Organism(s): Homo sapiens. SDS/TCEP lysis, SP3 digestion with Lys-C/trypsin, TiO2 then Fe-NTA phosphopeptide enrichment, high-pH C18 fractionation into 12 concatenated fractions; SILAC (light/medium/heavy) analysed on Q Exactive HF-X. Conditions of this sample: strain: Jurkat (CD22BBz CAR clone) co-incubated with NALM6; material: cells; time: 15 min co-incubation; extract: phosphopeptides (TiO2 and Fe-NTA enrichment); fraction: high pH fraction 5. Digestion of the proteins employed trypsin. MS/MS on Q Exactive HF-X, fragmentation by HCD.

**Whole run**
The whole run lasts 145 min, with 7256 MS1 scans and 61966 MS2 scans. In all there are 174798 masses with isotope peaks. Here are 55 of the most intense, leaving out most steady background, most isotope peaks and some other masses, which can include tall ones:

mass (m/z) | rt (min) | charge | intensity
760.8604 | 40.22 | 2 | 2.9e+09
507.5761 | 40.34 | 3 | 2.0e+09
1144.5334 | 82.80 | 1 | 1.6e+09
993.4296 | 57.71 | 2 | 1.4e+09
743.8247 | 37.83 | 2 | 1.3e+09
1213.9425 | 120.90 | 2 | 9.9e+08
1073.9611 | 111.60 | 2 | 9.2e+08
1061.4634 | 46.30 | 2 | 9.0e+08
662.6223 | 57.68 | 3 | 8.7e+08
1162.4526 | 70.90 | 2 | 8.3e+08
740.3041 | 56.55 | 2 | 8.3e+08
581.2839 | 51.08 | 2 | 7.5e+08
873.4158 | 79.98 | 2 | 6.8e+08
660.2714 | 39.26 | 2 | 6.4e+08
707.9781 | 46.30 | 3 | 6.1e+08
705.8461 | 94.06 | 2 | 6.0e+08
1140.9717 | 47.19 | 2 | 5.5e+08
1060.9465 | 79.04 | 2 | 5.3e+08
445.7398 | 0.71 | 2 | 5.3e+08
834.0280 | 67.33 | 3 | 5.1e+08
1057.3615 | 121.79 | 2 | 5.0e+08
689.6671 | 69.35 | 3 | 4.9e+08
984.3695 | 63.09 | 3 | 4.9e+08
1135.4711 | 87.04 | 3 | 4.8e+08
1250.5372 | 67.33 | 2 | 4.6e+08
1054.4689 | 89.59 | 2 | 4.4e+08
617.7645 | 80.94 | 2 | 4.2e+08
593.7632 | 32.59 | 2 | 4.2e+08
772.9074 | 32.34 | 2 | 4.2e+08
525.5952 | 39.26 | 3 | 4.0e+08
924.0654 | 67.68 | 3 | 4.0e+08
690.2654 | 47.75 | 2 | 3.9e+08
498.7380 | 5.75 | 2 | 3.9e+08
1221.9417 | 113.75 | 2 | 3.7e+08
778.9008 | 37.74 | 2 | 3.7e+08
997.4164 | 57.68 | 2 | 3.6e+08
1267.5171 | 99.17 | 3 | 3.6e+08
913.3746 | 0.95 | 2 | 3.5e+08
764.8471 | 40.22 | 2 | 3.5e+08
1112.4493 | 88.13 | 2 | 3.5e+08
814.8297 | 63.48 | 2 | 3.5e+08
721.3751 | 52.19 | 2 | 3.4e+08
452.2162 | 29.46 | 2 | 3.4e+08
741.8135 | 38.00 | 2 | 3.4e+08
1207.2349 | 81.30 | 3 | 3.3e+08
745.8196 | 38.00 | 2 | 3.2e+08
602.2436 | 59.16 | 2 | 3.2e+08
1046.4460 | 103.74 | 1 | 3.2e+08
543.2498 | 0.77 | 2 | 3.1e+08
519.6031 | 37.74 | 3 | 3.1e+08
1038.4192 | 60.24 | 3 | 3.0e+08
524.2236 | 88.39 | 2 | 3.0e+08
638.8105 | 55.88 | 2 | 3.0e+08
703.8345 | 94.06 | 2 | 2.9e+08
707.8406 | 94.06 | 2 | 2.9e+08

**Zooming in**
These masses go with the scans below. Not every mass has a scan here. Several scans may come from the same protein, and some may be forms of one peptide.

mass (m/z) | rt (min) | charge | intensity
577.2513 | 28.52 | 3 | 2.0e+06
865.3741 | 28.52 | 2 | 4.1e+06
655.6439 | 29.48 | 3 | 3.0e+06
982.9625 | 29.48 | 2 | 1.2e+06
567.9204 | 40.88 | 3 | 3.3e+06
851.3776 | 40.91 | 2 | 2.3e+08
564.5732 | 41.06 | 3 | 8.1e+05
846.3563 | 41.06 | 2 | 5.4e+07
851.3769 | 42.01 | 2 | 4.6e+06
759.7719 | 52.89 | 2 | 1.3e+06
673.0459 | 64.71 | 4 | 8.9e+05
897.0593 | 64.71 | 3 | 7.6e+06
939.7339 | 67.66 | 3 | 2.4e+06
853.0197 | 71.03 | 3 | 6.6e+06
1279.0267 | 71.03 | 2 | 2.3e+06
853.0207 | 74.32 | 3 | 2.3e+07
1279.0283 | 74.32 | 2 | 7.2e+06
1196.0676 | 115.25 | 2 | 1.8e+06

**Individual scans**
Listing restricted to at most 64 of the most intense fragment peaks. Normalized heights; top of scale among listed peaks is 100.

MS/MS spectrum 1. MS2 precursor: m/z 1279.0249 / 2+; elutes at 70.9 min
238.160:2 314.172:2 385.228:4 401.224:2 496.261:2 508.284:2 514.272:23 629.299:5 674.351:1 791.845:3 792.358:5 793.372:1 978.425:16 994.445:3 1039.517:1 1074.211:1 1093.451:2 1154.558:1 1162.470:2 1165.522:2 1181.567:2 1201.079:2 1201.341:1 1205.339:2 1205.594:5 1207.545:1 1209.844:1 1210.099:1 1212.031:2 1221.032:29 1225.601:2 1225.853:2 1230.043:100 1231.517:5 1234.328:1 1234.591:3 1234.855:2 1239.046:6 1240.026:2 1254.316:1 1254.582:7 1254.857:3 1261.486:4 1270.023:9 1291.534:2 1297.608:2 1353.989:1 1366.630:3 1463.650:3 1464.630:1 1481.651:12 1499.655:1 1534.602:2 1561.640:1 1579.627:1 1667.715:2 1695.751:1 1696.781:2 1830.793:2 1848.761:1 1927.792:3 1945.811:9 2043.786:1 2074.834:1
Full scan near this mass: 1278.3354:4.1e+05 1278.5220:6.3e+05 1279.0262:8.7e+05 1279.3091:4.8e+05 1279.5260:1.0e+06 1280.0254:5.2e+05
Assignment: ENVEYIER[Label:13C(6)]EES[Phospho]DGEYDEFGR[Label:13C(6)] - almost certain, 99%
Protein: Isoform 2 of Zinc finger Ran-binding domain-containing protein 2 (ZRANB2, O95218-2) (or a close relative)
Fragment ions:
238.160 2 y2
314.172 2 unassigned
385.228 4 y3
401.224 2 unassigned
496.261 2 y4-H2O
508.284 2 unassigned
514.272 23 y4
629.299 5 y5
674.351 1 unassigned
791.845 3 y13-H3PO4(2+)
792.358 5 y6
793.372 1 unassigned
978.425 16 y8
994.445 3 y16-H3PO4(2+)
1039.517 1 b8
1074.211 1 unassigned
1093.451 2 y9
1154.558 1 unassigned
1162.470 2 y10-H3PO4
1165.522 2 y19-H3PO4(2+)
1181.567 2 unassigned
1201.079 2 unassigned
1201.341 1 unassigned
1205.339 2 unassigned
1205.594 5 unassigned
1207.545 1 unassigned
1209.844 1 unassigned
1210.099 1 unassigned
1212.031 2 unassigned
1221.032 29 unassigned
1225.601 2 unassigned
1225.853 2 unassigned
1230.043 100 p-H3PO4(2+)
1231.517 5 unassigned
1234.328 1 unassigned
1234.591 3 unassigned
1234.855 2 unassigned
1239.046 6 unassigned
1240.026 2 unassigned
1254.316 1 unassigned
1254.582 7 unassigned
1254.857 3 unassigned
1261.486 4 unassigned
1270.023 9 p-H2O(2+)
1291.534 2 unassigned
1297.608 2 b10
1353.989 1 unassigned
1366.630 3 b11-H3PO4
1463.650 3 unassigned
1464.630 1 unassigned
1481.651 12 b12-H3PO4
1499.655 1 unassigned
1534.602 2 unassigned
1561.640 1 unassigned
1579.627 1 b12
1667.715 2 b14-H3PO4
1695.751 1 unassigned
1696.781 2 unassigned
1830.793 2 b15-H3PO4
1848.761 1 unassigned
1927.792 3 unassigned
1945.811 9 b16-H3PO4
2043.786 1 b16
2074.834 1 b17-H3PO4

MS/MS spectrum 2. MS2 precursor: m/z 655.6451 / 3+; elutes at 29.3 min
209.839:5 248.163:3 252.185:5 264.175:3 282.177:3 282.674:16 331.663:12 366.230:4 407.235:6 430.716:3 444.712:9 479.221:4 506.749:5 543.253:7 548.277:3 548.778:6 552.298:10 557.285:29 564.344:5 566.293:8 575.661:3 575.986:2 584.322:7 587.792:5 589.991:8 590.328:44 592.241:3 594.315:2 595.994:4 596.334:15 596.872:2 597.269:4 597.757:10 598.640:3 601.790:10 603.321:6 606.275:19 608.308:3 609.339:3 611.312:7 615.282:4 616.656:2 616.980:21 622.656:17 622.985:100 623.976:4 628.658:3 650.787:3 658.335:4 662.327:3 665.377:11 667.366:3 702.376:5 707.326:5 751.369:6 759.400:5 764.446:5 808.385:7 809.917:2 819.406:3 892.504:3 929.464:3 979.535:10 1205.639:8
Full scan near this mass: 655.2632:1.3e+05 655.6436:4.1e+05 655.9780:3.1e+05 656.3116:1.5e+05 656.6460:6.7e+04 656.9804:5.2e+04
Assignment: TR[Label:13C(6)]S[Phospho]R[Label:13C(6)]S[Phospho]PESQVIGENTK[Label:2H(4)] - highly likely, 85%; alternatively T[Phospho]R[Label:13C(6)]SR[Label:13C(6)]S[Phospho]PESQVIGENTK[Label:2H(4)] - less likely, 10%
Protein: Isoform 2 of Zinc finger Ran-binding domain-containing protein 2 (ZRANB2, O95218-2)
Fragment ions, taking the likeliest candidate:
209.839 5 unassigned
248.163 3 b4-H3PO4(2+)
252.185 5 y2
264.175 3 b2
282.177 3 unassigned
282.674 16 unassigned
331.663 12 b5-H3PO4(2+)
366.230 4 y3
407.235 6 unassigned
430.716 3 unassigned
444.712 9 b7-H3PO4(2+)
479.221 4 unassigned
506.749 5 unassigned
543.253 7 unassigned
548.277 3 unassigned
548.778 6 unassigned
552.298 10 y5
557.285 29 unassigned
564.344 5 unassigned
566.293 8 unassigned
575.661 3 unassigned
575.986 2 unassigned
584.322 7 unassigned
587.792 5 unassigned
589.991 8 unassigned
590.328 44 unassigned
592.241 3 b9-H2O(2+)
594.315 2 y11-H2O(2+)
595.994 4 unassigned
596.334 15 unassigned
596.872 2 unassigned
597.269 4 unassigned
597.757 10 unassigned
598.640 3 unassigned
601.790 10 b10-H3PO4(2+)
603.321 6 y11(2+)
606.275 19 unassigned
608.308 3 unassigned
609.339 3 unassigned
611.312 7 unassigned
615.282 4 unassigned
616.656 2 unassigned
616.980 21 unassigned
622.656 17 unassigned
622.985 100 p-H3PO4(3+)
623.976 4 unassigned
628.658 3 unassigned
650.787 3 b10(2+)
658.335 4 b11-H3PO4(2+)
662.327 3 b5-H3PO4
665.377 11 y6
667.366 3 unassigned
702.376 5 unassigned
707.326 5 b11(2+)
751.369 6 b13-H3PO4(2+)
759.400 5 unassigned
764.446 5 y7
808.385 7 b14-H3PO4(2+)
809.917 2 unassigned
819.406 3 unassigned
892.504 3 y8
929.464 3 unassigned
979.535 10 y9
1205.639 8 y11

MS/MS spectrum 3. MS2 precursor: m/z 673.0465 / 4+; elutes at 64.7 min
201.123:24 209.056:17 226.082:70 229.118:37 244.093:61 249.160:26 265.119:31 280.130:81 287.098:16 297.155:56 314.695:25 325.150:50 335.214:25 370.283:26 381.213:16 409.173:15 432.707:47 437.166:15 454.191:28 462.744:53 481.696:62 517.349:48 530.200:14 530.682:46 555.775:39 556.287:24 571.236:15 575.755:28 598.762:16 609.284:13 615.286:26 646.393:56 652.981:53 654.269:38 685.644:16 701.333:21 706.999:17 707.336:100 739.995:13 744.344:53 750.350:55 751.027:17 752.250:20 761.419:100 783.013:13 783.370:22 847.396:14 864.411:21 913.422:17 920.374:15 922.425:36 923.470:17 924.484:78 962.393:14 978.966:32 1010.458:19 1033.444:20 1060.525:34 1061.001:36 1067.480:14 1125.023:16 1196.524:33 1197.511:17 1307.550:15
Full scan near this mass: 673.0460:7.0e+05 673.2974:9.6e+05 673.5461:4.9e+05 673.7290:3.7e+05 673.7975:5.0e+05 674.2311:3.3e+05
Against scan 1, this peptide measures about 132.12 Da heavier. Shifted by that mass: scan 1's y2 to 370.283 (y3 here), y3 to 517.349 (y4 here), y4 to 646.393 (y5 here), y5 to 761.419 (y6 here), y6 to 924.484 (y7 here).
Assignment: ENVEYIER[Label:13C(6)]EES[Phospho]DGEYDEFGR[Label:13C(6)]K[Label:2H(4)] - almost certain, 99%
Protein: Isoform 2 of Zinc finger Ran-binding domain-containing protein 2 (ZRANB2, O95218-2) (or a close relative)
Fragment ions:
201.123 24 unassigned
209.056 17 unassigned
226.082 70 b2-H2O
229.118 37 unassigned
244.093 61 b2
249.160 26 unassigned
265.119 31 unassigned
280.130 81 unassigned
287.098 16 unassigned
297.155 56 unassigned
314.695 25 y5-H2O(2+)
325.150 50 b3-H2O
335.214 25 unassigned
370.283 26 y3
381.213 16 y6(2+)
409.173 15 unassigned
432.707 47 unassigned
437.166 15 unassigned
454.191 28 b4-H2O
462.744 53 y7(2+)
481.696 62 unassigned
517.349 48 y4
530.200 14 unassigned
530.682 46 unassigned
555.775 39 y9(2+)
556.287 24 unassigned
571.236 15 unassigned
575.755 28 unassigned
598.762 16 unassigned
609.284 13 unassigned
615.286 26 unassigned
646.393 56 y5
652.981 53 unassigned
654.269 38 unassigned
685.644 16 y16(3+)
701.333 21 unassigned
706.999 17 unassigned
707.336 100 unassigned
739.995 13 y17(3+)
744.344 53 unassigned
750.350 55 unassigned
751.027 17 unassigned
752.250 20 unassigned
761.419 100 y6
783.013 13 y18(3+)
783.370 22 unassigned
847.396 14 unassigned
864.411 21 unassigned
913.422 17 unassigned
920.374 15 unassigned
922.425 36 y15-H3PO4(2+)
923.470 17 unassigned
924.484 78 y7
962.393 14 unassigned
978.966 32 y16-H3PO4(2+)
1010.458 19 unassigned
1033.444 20 unassigned
1060.525 34 unassigned
1061.001 36 unassigned
1067.480 14 unassigned
1125.023 16 y18-H3PO4(2+)
1196.524 33 unassigned
1197.511 17 unassigned
1307.550 15 unassigned

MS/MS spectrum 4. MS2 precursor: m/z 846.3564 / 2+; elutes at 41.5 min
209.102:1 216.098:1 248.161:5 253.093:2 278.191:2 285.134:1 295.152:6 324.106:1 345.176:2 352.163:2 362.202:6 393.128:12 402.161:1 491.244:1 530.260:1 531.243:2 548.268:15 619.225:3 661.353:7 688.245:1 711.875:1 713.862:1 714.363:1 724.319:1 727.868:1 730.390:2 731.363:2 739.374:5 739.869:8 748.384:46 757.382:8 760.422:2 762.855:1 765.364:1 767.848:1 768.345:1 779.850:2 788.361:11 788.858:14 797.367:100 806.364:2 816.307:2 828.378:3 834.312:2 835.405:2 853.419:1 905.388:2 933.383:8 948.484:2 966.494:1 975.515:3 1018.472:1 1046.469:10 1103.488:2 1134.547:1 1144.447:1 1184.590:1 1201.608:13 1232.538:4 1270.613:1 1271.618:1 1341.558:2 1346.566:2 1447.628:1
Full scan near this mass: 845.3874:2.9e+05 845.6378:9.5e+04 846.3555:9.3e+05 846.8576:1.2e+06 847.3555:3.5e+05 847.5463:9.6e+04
Assignment: S[Phospho]RS[Phospho]PESQVIGENTK - almost certain, 99%
Protein: Isoform 2 of Zinc finger Ran-binding domain-containing protein 2 (ZRANB2, O95218-2)
Fragment ions:
209.102 1 unassigned
216.098 1 int SQ
248.161 5 y2
253.093 2 unassigned
278.191 2 unassigned
285.134 1 unassigned
295.152 6 unassigned
324.106 1 b2
345.176 2 y3-NH3
352.163 2 unassigned
362.202 6 y3
393.128 12 b3-H3PO4
402.161 1 int GENT
491.244 1 y4
530.260 1 y5-H2O
531.243 2 y5-NH3
548.268 15 y5
619.225 3 b5-H3PO4
661.353 7 y6
688.245 1 unassigned
711.875 1 unassigned
713.862 1 y13-H3PO4(2+)
714.363 1 y13-H3PO4(2+) isotope
724.319 1 b13-H3PO4(2+)
727.868 1 unassigned
730.390 2 unassigned
731.363 2 unassigned
739.374 5 unassigned
739.869 8 unassigned
748.384 46 unassigned
757.382 8 unassigned
760.422 2 y7
762.855 1 y13(2+)
765.364 1 unassigned
767.848 1 unassigned
768.345 1 unassigned
779.850 2 unassigned
788.361 11 unassigned
788.858 14 unassigned
797.367 100 p-H3PO4(2+)
806.364 2 unassigned
816.307 2 unassigned
828.378 3 unassigned
834.312 2 b7-H3PO4
835.405 2 unassigned
853.419 1 unassigned
905.388 2 unassigned
933.383 8 b8-H3PO4
948.484 2 unassigned
966.494 1 unassigned
975.515 3 y9
1018.472 1 unassigned
1046.469 10 b9-H3PO4
1103.488 2 b10-H3PO4
1134.547 1 unassigned
1144.447 1 b9
1184.590 1 y11-NH3
1201.608 13 y11
1232.538 4 b11-H3PO4
1270.613 1 unassigned
1271.618 1 unassigned
1341.558 2 unassigned
1346.566 2 b12-H3PO4
1447.628 1 b13-H3PO4

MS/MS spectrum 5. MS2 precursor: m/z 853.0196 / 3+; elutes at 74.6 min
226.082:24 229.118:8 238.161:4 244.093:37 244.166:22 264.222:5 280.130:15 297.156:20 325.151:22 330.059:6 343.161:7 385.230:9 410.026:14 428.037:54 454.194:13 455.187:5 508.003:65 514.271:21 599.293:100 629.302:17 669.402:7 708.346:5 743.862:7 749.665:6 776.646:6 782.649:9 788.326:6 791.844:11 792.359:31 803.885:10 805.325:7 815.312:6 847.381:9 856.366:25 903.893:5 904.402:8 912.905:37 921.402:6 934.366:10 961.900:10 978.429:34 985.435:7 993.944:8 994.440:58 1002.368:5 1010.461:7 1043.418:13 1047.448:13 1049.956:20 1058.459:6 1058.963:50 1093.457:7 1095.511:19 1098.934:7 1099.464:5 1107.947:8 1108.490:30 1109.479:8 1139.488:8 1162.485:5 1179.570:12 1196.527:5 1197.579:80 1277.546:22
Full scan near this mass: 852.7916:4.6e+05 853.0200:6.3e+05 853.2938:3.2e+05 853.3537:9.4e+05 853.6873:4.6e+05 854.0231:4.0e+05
Same neutral mass as scan 1, in a different charge state, but 4 min later. Shared peaks include scan 1's y2, y3, y4, y5, y6, y8 and y9.
Assignment: ENVEYIER[Label:13C(6)]EES[Phospho]DGEYDEFGR[Label:13C(6)] - almost certain, 99%
Protein: Isoform 2 of Zinc finger Ran-binding domain-containing protein 2 (ZRANB2, O95218-2) (or a close relative)
Fragment ions:
226.082 24 b2-H2O
229.118 8 int VE
238.161 4 y2
244.093 37 b2
244.166 22 unassigned
264.222 5 unassigned
280.130 15 unassigned
297.156 20 unassigned
325.151 22 b3-H2O
330.059 6 unassigned
343.161 7 b3
385.230 9 y3
410.026 14 unassigned
428.037 54 unassigned
454.194 13 b4-H2O
455.187 5 unassigned
508.003 65 unassigned
514.271 21 y4
599.293 100 unassigned
629.302 17 y5
669.402 7 unassigned
708.346 5 unassigned
743.862 7 unassigned
749.665 6 unassigned
776.646 6 unassigned
782.649 9 unassigned
788.326 6 unassigned
791.844 11 y13-H3PO4(2+)
792.359 31 y6
803.885 10 unassigned
805.325 7 unassigned
815.312 6 unassigned
847.381 9 unassigned
856.366 25 y14-H3PO4(2+)
903.893 5 unassigned
904.402 8 unassigned
912.905 37 y15-H3PO4(2+)
921.402 6 y7
934.366 10 unassigned
961.900 10 y15(2+)
978.429 34 y8
985.435 7 unassigned
993.944 8 unassigned
994.440 58 y16-H3PO4(2+)
1002.368 5 unassigned
1010.461 7 unassigned
1043.418 13 y16(2+)
1047.448 13 unassigned
1049.956 20 unassigned
1058.459 6 unassigned
1058.963 50 y17-H3PO4(2+)
1093.457 7 y9
1095.511 19 unassigned
1098.934 7 y17-H2O(2+)
1099.464 5 unassigned
1107.947 8 y17(2+)
1108.490 30 y18-H3PO4(2+)
1109.479 8 unassigned
1139.488 8 unassigned
1162.485 5 y10-H3PO4
1179.570 12 unassigned
1196.527 5 unassigned
1197.579 80 unassigned
1277.546 22 unassigned

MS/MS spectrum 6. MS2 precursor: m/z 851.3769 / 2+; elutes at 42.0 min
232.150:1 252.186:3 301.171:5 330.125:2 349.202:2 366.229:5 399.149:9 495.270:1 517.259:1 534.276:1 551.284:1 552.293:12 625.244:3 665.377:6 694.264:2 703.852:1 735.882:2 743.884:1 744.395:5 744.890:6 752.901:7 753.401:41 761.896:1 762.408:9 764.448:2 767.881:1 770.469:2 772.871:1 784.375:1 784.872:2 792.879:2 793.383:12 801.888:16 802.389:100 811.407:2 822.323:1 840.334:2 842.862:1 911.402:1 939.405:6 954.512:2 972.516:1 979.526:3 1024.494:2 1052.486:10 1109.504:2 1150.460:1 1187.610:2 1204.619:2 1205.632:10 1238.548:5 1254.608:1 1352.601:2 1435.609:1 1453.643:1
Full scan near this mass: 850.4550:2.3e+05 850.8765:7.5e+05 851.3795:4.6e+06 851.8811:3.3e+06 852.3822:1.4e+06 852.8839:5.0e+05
Against scan 2, this peptide measures about 263.17 Da lighter. Recurring here: scan 2's y2, y3, y5, y6, y7, y9 and y11.
Assignment: S[Phospho]R[Label:13C(6)]S[Phospho]PESQVIGENTK[Label:2H(4)] - almost certain, 99%
Protein: Isoform 2 of Zinc finger Ran-binding domain-containing protein 2 (ZRANB2, O95218-2)
Fragment ions:
232.150 1 b2-H3PO4
252.186 3 y2
301.171 5 unassigned
330.125 2 b2
349.202 2 y3-NH3
366.229 5 y3
399.149 9 b3-H3PO4
495.270 1 y4
517.259 1 unassigned
534.276 1 y5-H2O
551.284 1 unassigned
552.293 12 y5
625.244 3 b5-H3PO4
665.377 6 y6
694.264 2 unassigned
703.852 1 unassigned
735.882 2 unassigned
743.884 1 unassigned
744.395 5 unassigned
744.890 6 unassigned
752.901 7 unassigned
753.401 41 unassigned
761.896 1 unassigned
762.408 9 unassigned
764.448 2 y7
767.881 1 y13(2+)
770.469 2 unassigned
772.871 1 unassigned
784.375 1 unassigned
784.872 2 unassigned
792.879 2 unassigned
793.383 12 unassigned
801.888 16 unassigned
802.389 100 p-H3PO4(2+)
811.407 2 unassigned
822.323 1 unassigned
840.334 2 b7-H3PO4
842.862 1 p-NH3(2+)
911.402 1 unassigned
939.405 6 b8-H3PO4
954.512 2 unassigned
972.516 1 unassigned
979.526 3 y9
1024.494 2 unassigned
1052.486 10 b9-H3PO4
1109.504 2 b10-H3PO4
1150.460 1 b9
1187.610 2 y11-H2O
1204.619 2 unassigned
1205.632 10 y11
1238.548 5 b11-H3PO4
1254.608 1 unassigned
1352.601 2 b12-H3PO4
1435.609 1 unassigned
1453.643 1 b13-H3PO4

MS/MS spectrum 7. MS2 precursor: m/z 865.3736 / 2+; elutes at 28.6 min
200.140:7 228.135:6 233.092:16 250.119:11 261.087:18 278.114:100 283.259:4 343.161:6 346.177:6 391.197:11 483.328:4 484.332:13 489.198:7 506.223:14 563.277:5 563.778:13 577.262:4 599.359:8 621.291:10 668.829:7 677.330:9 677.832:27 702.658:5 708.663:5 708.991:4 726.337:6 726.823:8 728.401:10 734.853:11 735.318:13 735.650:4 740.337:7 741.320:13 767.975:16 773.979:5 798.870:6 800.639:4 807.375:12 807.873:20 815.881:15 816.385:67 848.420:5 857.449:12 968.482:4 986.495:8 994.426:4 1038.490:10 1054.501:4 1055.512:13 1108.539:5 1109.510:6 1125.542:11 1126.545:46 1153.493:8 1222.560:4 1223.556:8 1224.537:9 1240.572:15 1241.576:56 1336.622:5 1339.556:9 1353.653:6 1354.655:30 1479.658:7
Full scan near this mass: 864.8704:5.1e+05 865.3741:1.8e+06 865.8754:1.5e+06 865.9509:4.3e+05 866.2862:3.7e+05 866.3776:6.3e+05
Assignment: YNLDAS[Phospho]EEEDSNK[Label:2H(4)]K[Label:2H(4)] - almost certain, 99%
Protein: Isoform 2 of Zinc finger Ran-binding domain-containing protein 2 (ZRANB2, O95218-2) (or a close relative)
Fragment ions:
200.140 7 int NL-CO
228.135 6 int NL
233.092 16 unassigned
250.119 11 a2
261.087 18 b2-NH3
278.114 100 b2
283.259 4 y2
343.161 6 int NLD
346.177 6 unassigned
391.197 11 b3
483.328 4 unassigned
484.332 13 y4
489.198 7 b4-NH3
506.223 14 b4
563.277 5 unassigned
563.778 13 y10-H3PO4(2+)
577.262 4 b5
599.359 8 y5
621.291 10 y11-H3PO4(2+)
668.829 7 unassigned
677.330 9 unassigned
677.832 27 y12-H3PO4(2+)
702.658 5 unassigned
708.663 5 unassigned
708.991 4 unassigned
726.337 6 unassigned
726.823 8 y12(2+)
728.401 10 y6
734.853 11 y13-H3PO4(2+)
735.318 13 unassigned
735.650 4 unassigned
740.337 7 unassigned
741.320 13 b13-H3PO4(2+)
767.975 16 unassigned
773.979 5 unassigned
798.870 6 unassigned
800.639 4 unassigned
807.375 12 unassigned
807.873 20 unassigned
815.881 15 unassigned
816.385 67 p-H3PO4(2+)
848.420 5 unassigned
857.449 12 y7
968.482 4 y8-H2O
986.495 8 y8
994.426 4 unassigned
1038.490 10 unassigned
1054.501 4 unassigned
1055.512 13 y9-H3PO4
1108.539 5 unassigned
1109.510 6 unassigned
1125.542 11 unassigned
1126.545 46 y10-H3PO4
1153.493 8 y9
1222.560 4 unassigned
1223.556 8 unassigned
1224.537 9 y10
1240.572 15 unassigned
1241.576 56 y11-H3PO4
1336.622 5 unassigned
1339.556 9 y11
1353.653 6 unassigned
1354.655 30 y12-H3PO4
1479.658 7 unassigned

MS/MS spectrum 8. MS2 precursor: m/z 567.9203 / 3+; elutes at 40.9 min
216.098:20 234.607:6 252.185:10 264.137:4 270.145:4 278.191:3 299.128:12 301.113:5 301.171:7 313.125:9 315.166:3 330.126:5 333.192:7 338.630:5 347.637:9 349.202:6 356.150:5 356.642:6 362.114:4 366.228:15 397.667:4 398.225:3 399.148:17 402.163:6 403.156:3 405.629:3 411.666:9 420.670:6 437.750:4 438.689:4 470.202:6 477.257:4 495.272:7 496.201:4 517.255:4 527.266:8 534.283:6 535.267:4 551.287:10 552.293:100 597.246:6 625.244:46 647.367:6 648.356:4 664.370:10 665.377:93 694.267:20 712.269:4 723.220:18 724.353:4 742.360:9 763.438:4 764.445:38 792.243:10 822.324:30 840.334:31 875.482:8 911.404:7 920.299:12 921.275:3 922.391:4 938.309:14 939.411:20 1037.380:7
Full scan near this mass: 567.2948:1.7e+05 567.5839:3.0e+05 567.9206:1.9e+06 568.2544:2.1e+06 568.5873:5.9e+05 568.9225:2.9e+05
Same neutral mass as scan 6, at another charge. The peaks in common include that scan's b2, y2, y3, y4, y5, y6 and y7.
Assignment: S[Phospho]R[Label:13C(6)]S[Phospho]PESQVIGENTK[Label:2H(4)] - almost certain, 99%
Protein: Isoform 2 of Zinc finger Ran-binding domain-containing protein 2 (ZRANB2, O95218-2)
Fragment ions:
216.098 20 int SQ
234.607 6 unassigned
252.185 10 y2
264.137 4 unassigned
270.145 4 unassigned
278.191 3 unassigned
299.128 12 unassigned
301.113 5 int GEN
301.171 7 unassigned
313.125 9 b5-H3PO4(2+)
315.166 3 int SQV
330.126 5 b2
333.192 7 y6(2+)
338.630 5 unassigned
347.637 9 unassigned
349.202 6 y3-NH3
356.150 5 unassigned
356.642 6 b6-H3PO4(2+)
362.114 4 b5(2+)
366.228 15 y3
397.667 4 unassigned
398.225 3 unassigned
399.148 17 b3-H3PO4
402.163 6 int GENT
403.156 3 unassigned
405.629 3 b6(2+)
411.666 9 unassigned
420.670 6 b7-H3PO4(2+)
437.750 4 y8-H2O(2+)
438.689 4 unassigned
470.202 6 b8-H3PO4(2+)
477.257 4 y4-H2O
495.272 7 y4
496.201 4 b4-H3PO4
517.255 4 unassigned
527.266 8 unassigned
534.283 6 y5-H2O
535.267 4 p-H3PO4(3+)
551.287 10 unassigned
552.293 100 y5
597.246 6 unassigned
625.244 46 b5-H3PO4
647.367 6 y6-H2O
648.356 4 y6-NH3
664.370 10 unassigned
665.377 93 y6
694.267 20 unassigned
712.269 4 b6-H3PO4
723.220 18 b5
724.353 4 unassigned
742.360 9 unassigned
763.438 4 unassigned
764.445 38 y7
792.243 10 b6-H2O
822.324 30 unassigned
840.334 31 b7-H3PO4
875.482 8 y8-NH3
911.404 7 unassigned
920.299 12 b7-H2O
921.275 3 unassigned
922.391 4 unassigned
938.309 14 b7
939.411 20 b8-H3PO4
1037.380 7 b8

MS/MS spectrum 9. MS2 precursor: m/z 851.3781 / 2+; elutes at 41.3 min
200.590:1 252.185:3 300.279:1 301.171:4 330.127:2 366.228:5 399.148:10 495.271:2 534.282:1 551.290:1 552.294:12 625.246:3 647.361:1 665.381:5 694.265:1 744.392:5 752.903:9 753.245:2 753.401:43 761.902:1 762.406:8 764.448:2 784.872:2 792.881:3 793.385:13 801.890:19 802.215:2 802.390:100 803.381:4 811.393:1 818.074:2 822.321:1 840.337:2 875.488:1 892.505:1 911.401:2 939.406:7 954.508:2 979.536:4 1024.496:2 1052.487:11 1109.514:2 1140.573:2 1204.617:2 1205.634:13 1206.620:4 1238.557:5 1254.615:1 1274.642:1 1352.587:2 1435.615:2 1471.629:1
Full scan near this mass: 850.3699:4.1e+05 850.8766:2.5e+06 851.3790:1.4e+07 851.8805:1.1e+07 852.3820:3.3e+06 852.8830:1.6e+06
The same precursor as scan 6. Recurring here: that scan's y2, y3, y4, y5, y6, y7, y9 and y11.
Assignment: S[Phospho]R[Label:13C(6)]S[Phospho]PESQVIGENTK[Label:2H(4)] - almost certain, 99%
Protein: Isoform 2 of Zinc finger Ran-binding domain-containing protein 2 (ZRANB2, O95218-2)
Fragment ions:
200.590 1 unassigned
252.185 3 y2
300.279 1 unassigned
301.171 4 unassigned
330.127 2 b2
366.228 5 y3
399.148 10 b3-H3PO4
495.271 2 y4
534.282 1 y5-H2O
551.290 1 unassigned
552.294 12 y5
625.246 3 b5-H3PO4
647.361 1 y6-H2O
665.381 5 y6
694.265 1 unassigned
744.392 5 unassigned
752.903 9 unassigned
753.245 2 unassigned
753.401 43 unassigned
761.902 1 unassigned
762.406 8 unassigned
764.448 2 y7
784.872 2 unassigned
792.881 3 unassigned
793.385 13 unassigned
801.890 19 unassigned
802.215 2 unassigned
802.390 100 p-H3PO4(2+)
803.381 4 unassigned
811.393 1 unassigned
818.074 2 unassigned
822.321 1 unassigned
840.337 2 b7-H3PO4
875.488 1 unassigned
892.505 1 y8
911.401 2 unassigned
939.406 7 b8-H3PO4
954.508 2 unassigned
979.536 4 y9
1024.496 2 unassigned
1052.487 11 b9-H3PO4
1109.514 2 b10-H3PO4
1140.573 2 unassigned
1204.617 2 unassigned
1205.634 13 y11
1206.620 4 unassigned
1238.557 5 b11-H3PO4
1254.615 1 unassigned
1274.642 1 y12-H3PO4
1352.587 2 b12-H3PO4
1435.615 2 unassigned
1471.629 1 unassigned

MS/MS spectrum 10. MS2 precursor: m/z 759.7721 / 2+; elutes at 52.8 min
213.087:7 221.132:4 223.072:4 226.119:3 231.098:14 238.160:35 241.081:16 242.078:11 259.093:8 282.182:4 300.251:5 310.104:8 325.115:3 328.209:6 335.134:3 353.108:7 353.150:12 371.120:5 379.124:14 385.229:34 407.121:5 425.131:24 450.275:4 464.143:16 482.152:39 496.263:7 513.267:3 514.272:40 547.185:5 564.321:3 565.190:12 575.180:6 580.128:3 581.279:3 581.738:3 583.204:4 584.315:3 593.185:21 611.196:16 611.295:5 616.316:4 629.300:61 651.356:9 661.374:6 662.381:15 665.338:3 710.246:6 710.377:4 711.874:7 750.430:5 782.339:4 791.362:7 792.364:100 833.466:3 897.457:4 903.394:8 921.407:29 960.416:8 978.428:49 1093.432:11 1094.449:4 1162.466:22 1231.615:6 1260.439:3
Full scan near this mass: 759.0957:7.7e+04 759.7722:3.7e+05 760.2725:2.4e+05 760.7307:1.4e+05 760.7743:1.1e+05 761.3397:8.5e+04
Compared with scan 1, the neutral mass is about 1038.51 Da lighter. Recurring here: that scan's y2, y3, y4, y5, y6 and y8.
Assignment: EES[Phospho]DGEYDEFGR[Label:13C(6)] - almost certain, 99%
Protein: Isoform 2 of Zinc finger Ran-binding domain-containing protein 2 (ZRANB2, O95218-2) (or a close relative)
Fragment ions:
213.087 7 unassigned
221.132 4 y2-NH3
223.072 4 unassigned
226.119 3 unassigned
231.098 14 a2
238.160 35 y2
241.081 16 b2-H2O
242.078 11 unassigned
259.093 8 b2
282.182 4 unassigned
300.251 5 unassigned
310.104 8 unassigned
325.115 3 unassigned
328.209 6 unassigned
335.134 3 unassigned
353.108 7 unassigned
353.150 12 unassigned
371.120 5 unassigned
379.124 14 unassigned
385.229 34 y3
407.121 5 unassigned
425.131 24 unassigned
450.275 4 unassigned
464.143 16 unassigned
482.152 39 unassigned
496.263 7 y4-H2O
513.267 3 unassigned
514.272 40 y4
547.185 5 unassigned
564.321 3 unassigned
565.190 12 unassigned
575.180 6 unassigned
580.128 3 b5-H2O
581.279 3 unassigned
581.738 3 y10-H3PO4(2+)
583.204 4 unassigned
584.315 3 unassigned
593.185 21 unassigned
611.196 16 unassigned
611.295 5 y5-H2O
616.316 4 unassigned
629.300 61 y5
651.356 9 unassigned
661.374 6 unassigned
662.381 15 unassigned
665.338 3 unassigned
710.246 6 unassigned
710.377 4 unassigned
711.874 7 unassigned
750.430 5 unassigned
782.339 4 unassigned
791.362 7 unassigned
792.364 100 y6
833.466 3 unassigned
897.457 4 unassigned
903.394 8 y7-H2O
921.407 29 y7
960.416 8 y8-H2O
978.428 49 y8
1093.432 11 unassigned
1094.449 4 unassigned
1162.466 22 y10-H3PO4
1231.615 6 unassigned
1260.439 3 unassigned

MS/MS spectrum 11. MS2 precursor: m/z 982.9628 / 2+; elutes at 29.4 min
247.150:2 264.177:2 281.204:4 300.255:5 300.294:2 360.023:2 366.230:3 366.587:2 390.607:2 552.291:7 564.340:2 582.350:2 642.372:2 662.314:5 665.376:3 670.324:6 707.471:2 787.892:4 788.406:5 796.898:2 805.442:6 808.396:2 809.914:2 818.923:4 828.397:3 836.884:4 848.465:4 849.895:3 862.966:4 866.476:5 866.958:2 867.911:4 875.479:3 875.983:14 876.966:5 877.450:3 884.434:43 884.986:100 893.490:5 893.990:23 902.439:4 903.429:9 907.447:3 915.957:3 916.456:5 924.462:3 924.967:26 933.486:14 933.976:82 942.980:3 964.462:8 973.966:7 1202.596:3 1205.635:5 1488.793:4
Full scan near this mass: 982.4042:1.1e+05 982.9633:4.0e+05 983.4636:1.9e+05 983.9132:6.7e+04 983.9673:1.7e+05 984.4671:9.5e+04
Same neutral mass as scan 2, at another charge and at about the same time. Recurring here: that scan's b2, y3, y5, y6 and y11.
Assignment: TR[Label:13C(6)]S[Phospho]R[Label:13C(6)]S[Phospho]PESQVIGENTK[Label:2H(4)] - more likely than not, 80%; alternatively TR[Label:13C(6)]SR[Label:13C(6)]S[Phospho]PES[Phospho]QVIGENTK[Label:2H(4)] - less likely, 5%; alternatively another sequence or form - less likely, 15%
Protein: Isoform 2 of Zinc finger Ran-binding domain-containing protein 2 (ZRANB2, O95218-2)
Fragment ions, taking the likeliest candidate:
247.150 2 b2-NH3
264.177 2 b2
281.204 4 unassigned
300.255 5 unassigned
300.294 2 unassigned
360.023 2 unassigned
366.230 3 y3
366.587 2 unassigned
390.607 2 unassigned
552.291 7 y5
564.340 2 unassigned
582.350 2 unassigned
642.372 2 unassigned
662.314 5 b5-H3PO4
665.376 3 y6
670.324 6 unassigned
707.471 2 unassigned
787.892 4 unassigned
788.406 5 unassigned
796.898 2 unassigned
805.442 6 unassigned
808.396 2 unassigned
809.914 2 unassigned
818.923 4 unassigned
828.397 3 unassigned
836.884 4 unassigned
848.465 4 unassigned
849.895 3 unassigned
862.966 4 unassigned
866.476 5 unassigned
866.958 2 unassigned
867.911 4 unassigned
875.479 3 y8-NH3
875.983 14 unassigned
876.966 5 unassigned
877.450 3 unassigned
884.434 43 unassigned
884.986 100 unassigned
893.490 5 unassigned
893.990 23 unassigned
902.439 4 unassigned
903.429 9 unassigned
907.447 3 unassigned
915.957 3 unassigned
916.456 5 unassigned
924.462 3 unassigned
924.967 26 unassigned
933.486 14 unassigned
933.976 82 p-H3PO4(2+)
942.980 3 unassigned
964.462 8 unassigned
973.966 7 p-H2O(2+)
1202.596 3 unassigned
1205.635 5 y11
1488.793 4 unassigned

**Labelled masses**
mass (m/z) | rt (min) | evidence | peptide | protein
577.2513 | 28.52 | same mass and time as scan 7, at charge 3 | YNLDAS[Phospho]EEEDSNK[Label:2H(4)]K[Label:2H(4)] | ZRANB2 (or a close relative)
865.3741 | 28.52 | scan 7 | YNLDAS[Phospho]EEEDSNK[Label:2H(4)]K[Label:2H(4)] | ZRANB2 (or a close relative)
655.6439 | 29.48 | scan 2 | TR[Label:13C(6)]S[Phospho]R[Label:13C(6)]S[Phospho]PESQVIGENTK[Label:2H(4)] (site uncertain) | ZRANB2
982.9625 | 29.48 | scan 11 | TR[Label:13C(6)]S[Phospho]R[Label:13C(6)]S[Phospho]PESQVIGENTK[Label:2H(4)] (site uncertain) | ZRANB2
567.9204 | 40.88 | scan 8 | S[Phospho]R[Label:13C(6)]S[Phospho]PESQVIGENTK[Label:2H(4)] | ZRANB2
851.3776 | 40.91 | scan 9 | S[Phospho]R[Label:13C(6)]S[Phospho]PESQVIGENTK[Label:2H(4)] | ZRANB2
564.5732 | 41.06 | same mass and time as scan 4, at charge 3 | S[Phospho]RS[Phospho]PESQVIGENTK | ZRANB2
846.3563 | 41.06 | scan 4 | S[Phospho]RS[Phospho]PESQVIGENTK | ZRANB2
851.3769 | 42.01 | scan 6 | S[Phospho]R[Label:13C(6)]S[Phospho]PESQVIGENTK[Label:2H(4)] | ZRANB2
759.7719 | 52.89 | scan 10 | EES[Phospho]DGEYDEFGR[Label:13C(6)] | ZRANB2 (or a close relative)
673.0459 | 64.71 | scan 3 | ENVEYIER[Label:13C(6)]EES[Phospho]DGEYDEFGR[Label:13C(6)]K[Label:2H(4)] | ZRANB2 (or a close relative)
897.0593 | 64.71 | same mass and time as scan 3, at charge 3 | ENVEYIER[Label:13C(6)]EES[Phospho]DGEYDEFGR[Label:13C(6)]K[Label:2H(4)] | ZRANB2 (or a close relative)
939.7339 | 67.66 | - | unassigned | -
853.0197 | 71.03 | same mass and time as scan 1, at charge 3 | ENVEYIER[Label:13C(6)]EES[Phospho]DGEYDEFGR[Label:13C(6)] | ZRANB2 (or a close relative)
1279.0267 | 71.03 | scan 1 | ENVEYIER[Label:13C(6)]EES[Phospho]DGEYDEFGR[Label:13C(6)] | ZRANB2 (or a close relative)
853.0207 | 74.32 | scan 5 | ENVEYIER[Label:13C(6)]EES[Phospho]DGEYDEFGR[Label:13C(6)] | ZRANB2 (or a close relative)
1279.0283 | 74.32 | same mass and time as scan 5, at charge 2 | ENVEYIER[Label:13C(6)]EES[Phospho]DGEYDEFGR[Label:13C(6)] | ZRANB2 (or a close relative)
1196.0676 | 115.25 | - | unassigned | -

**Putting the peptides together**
- Scans 1, 2, 3, 4, 5, 6, 7, 8, 9, 10 and 11: 6 peptides of Isoform 2 of Zinc finger Ran-binding domain-containing protein 2 (ZRANB2, O95218-2). These scans cover residues 110-130, 183-196 and 303-318 of its 320 residues. 4 of the peptides could also come from a close relative.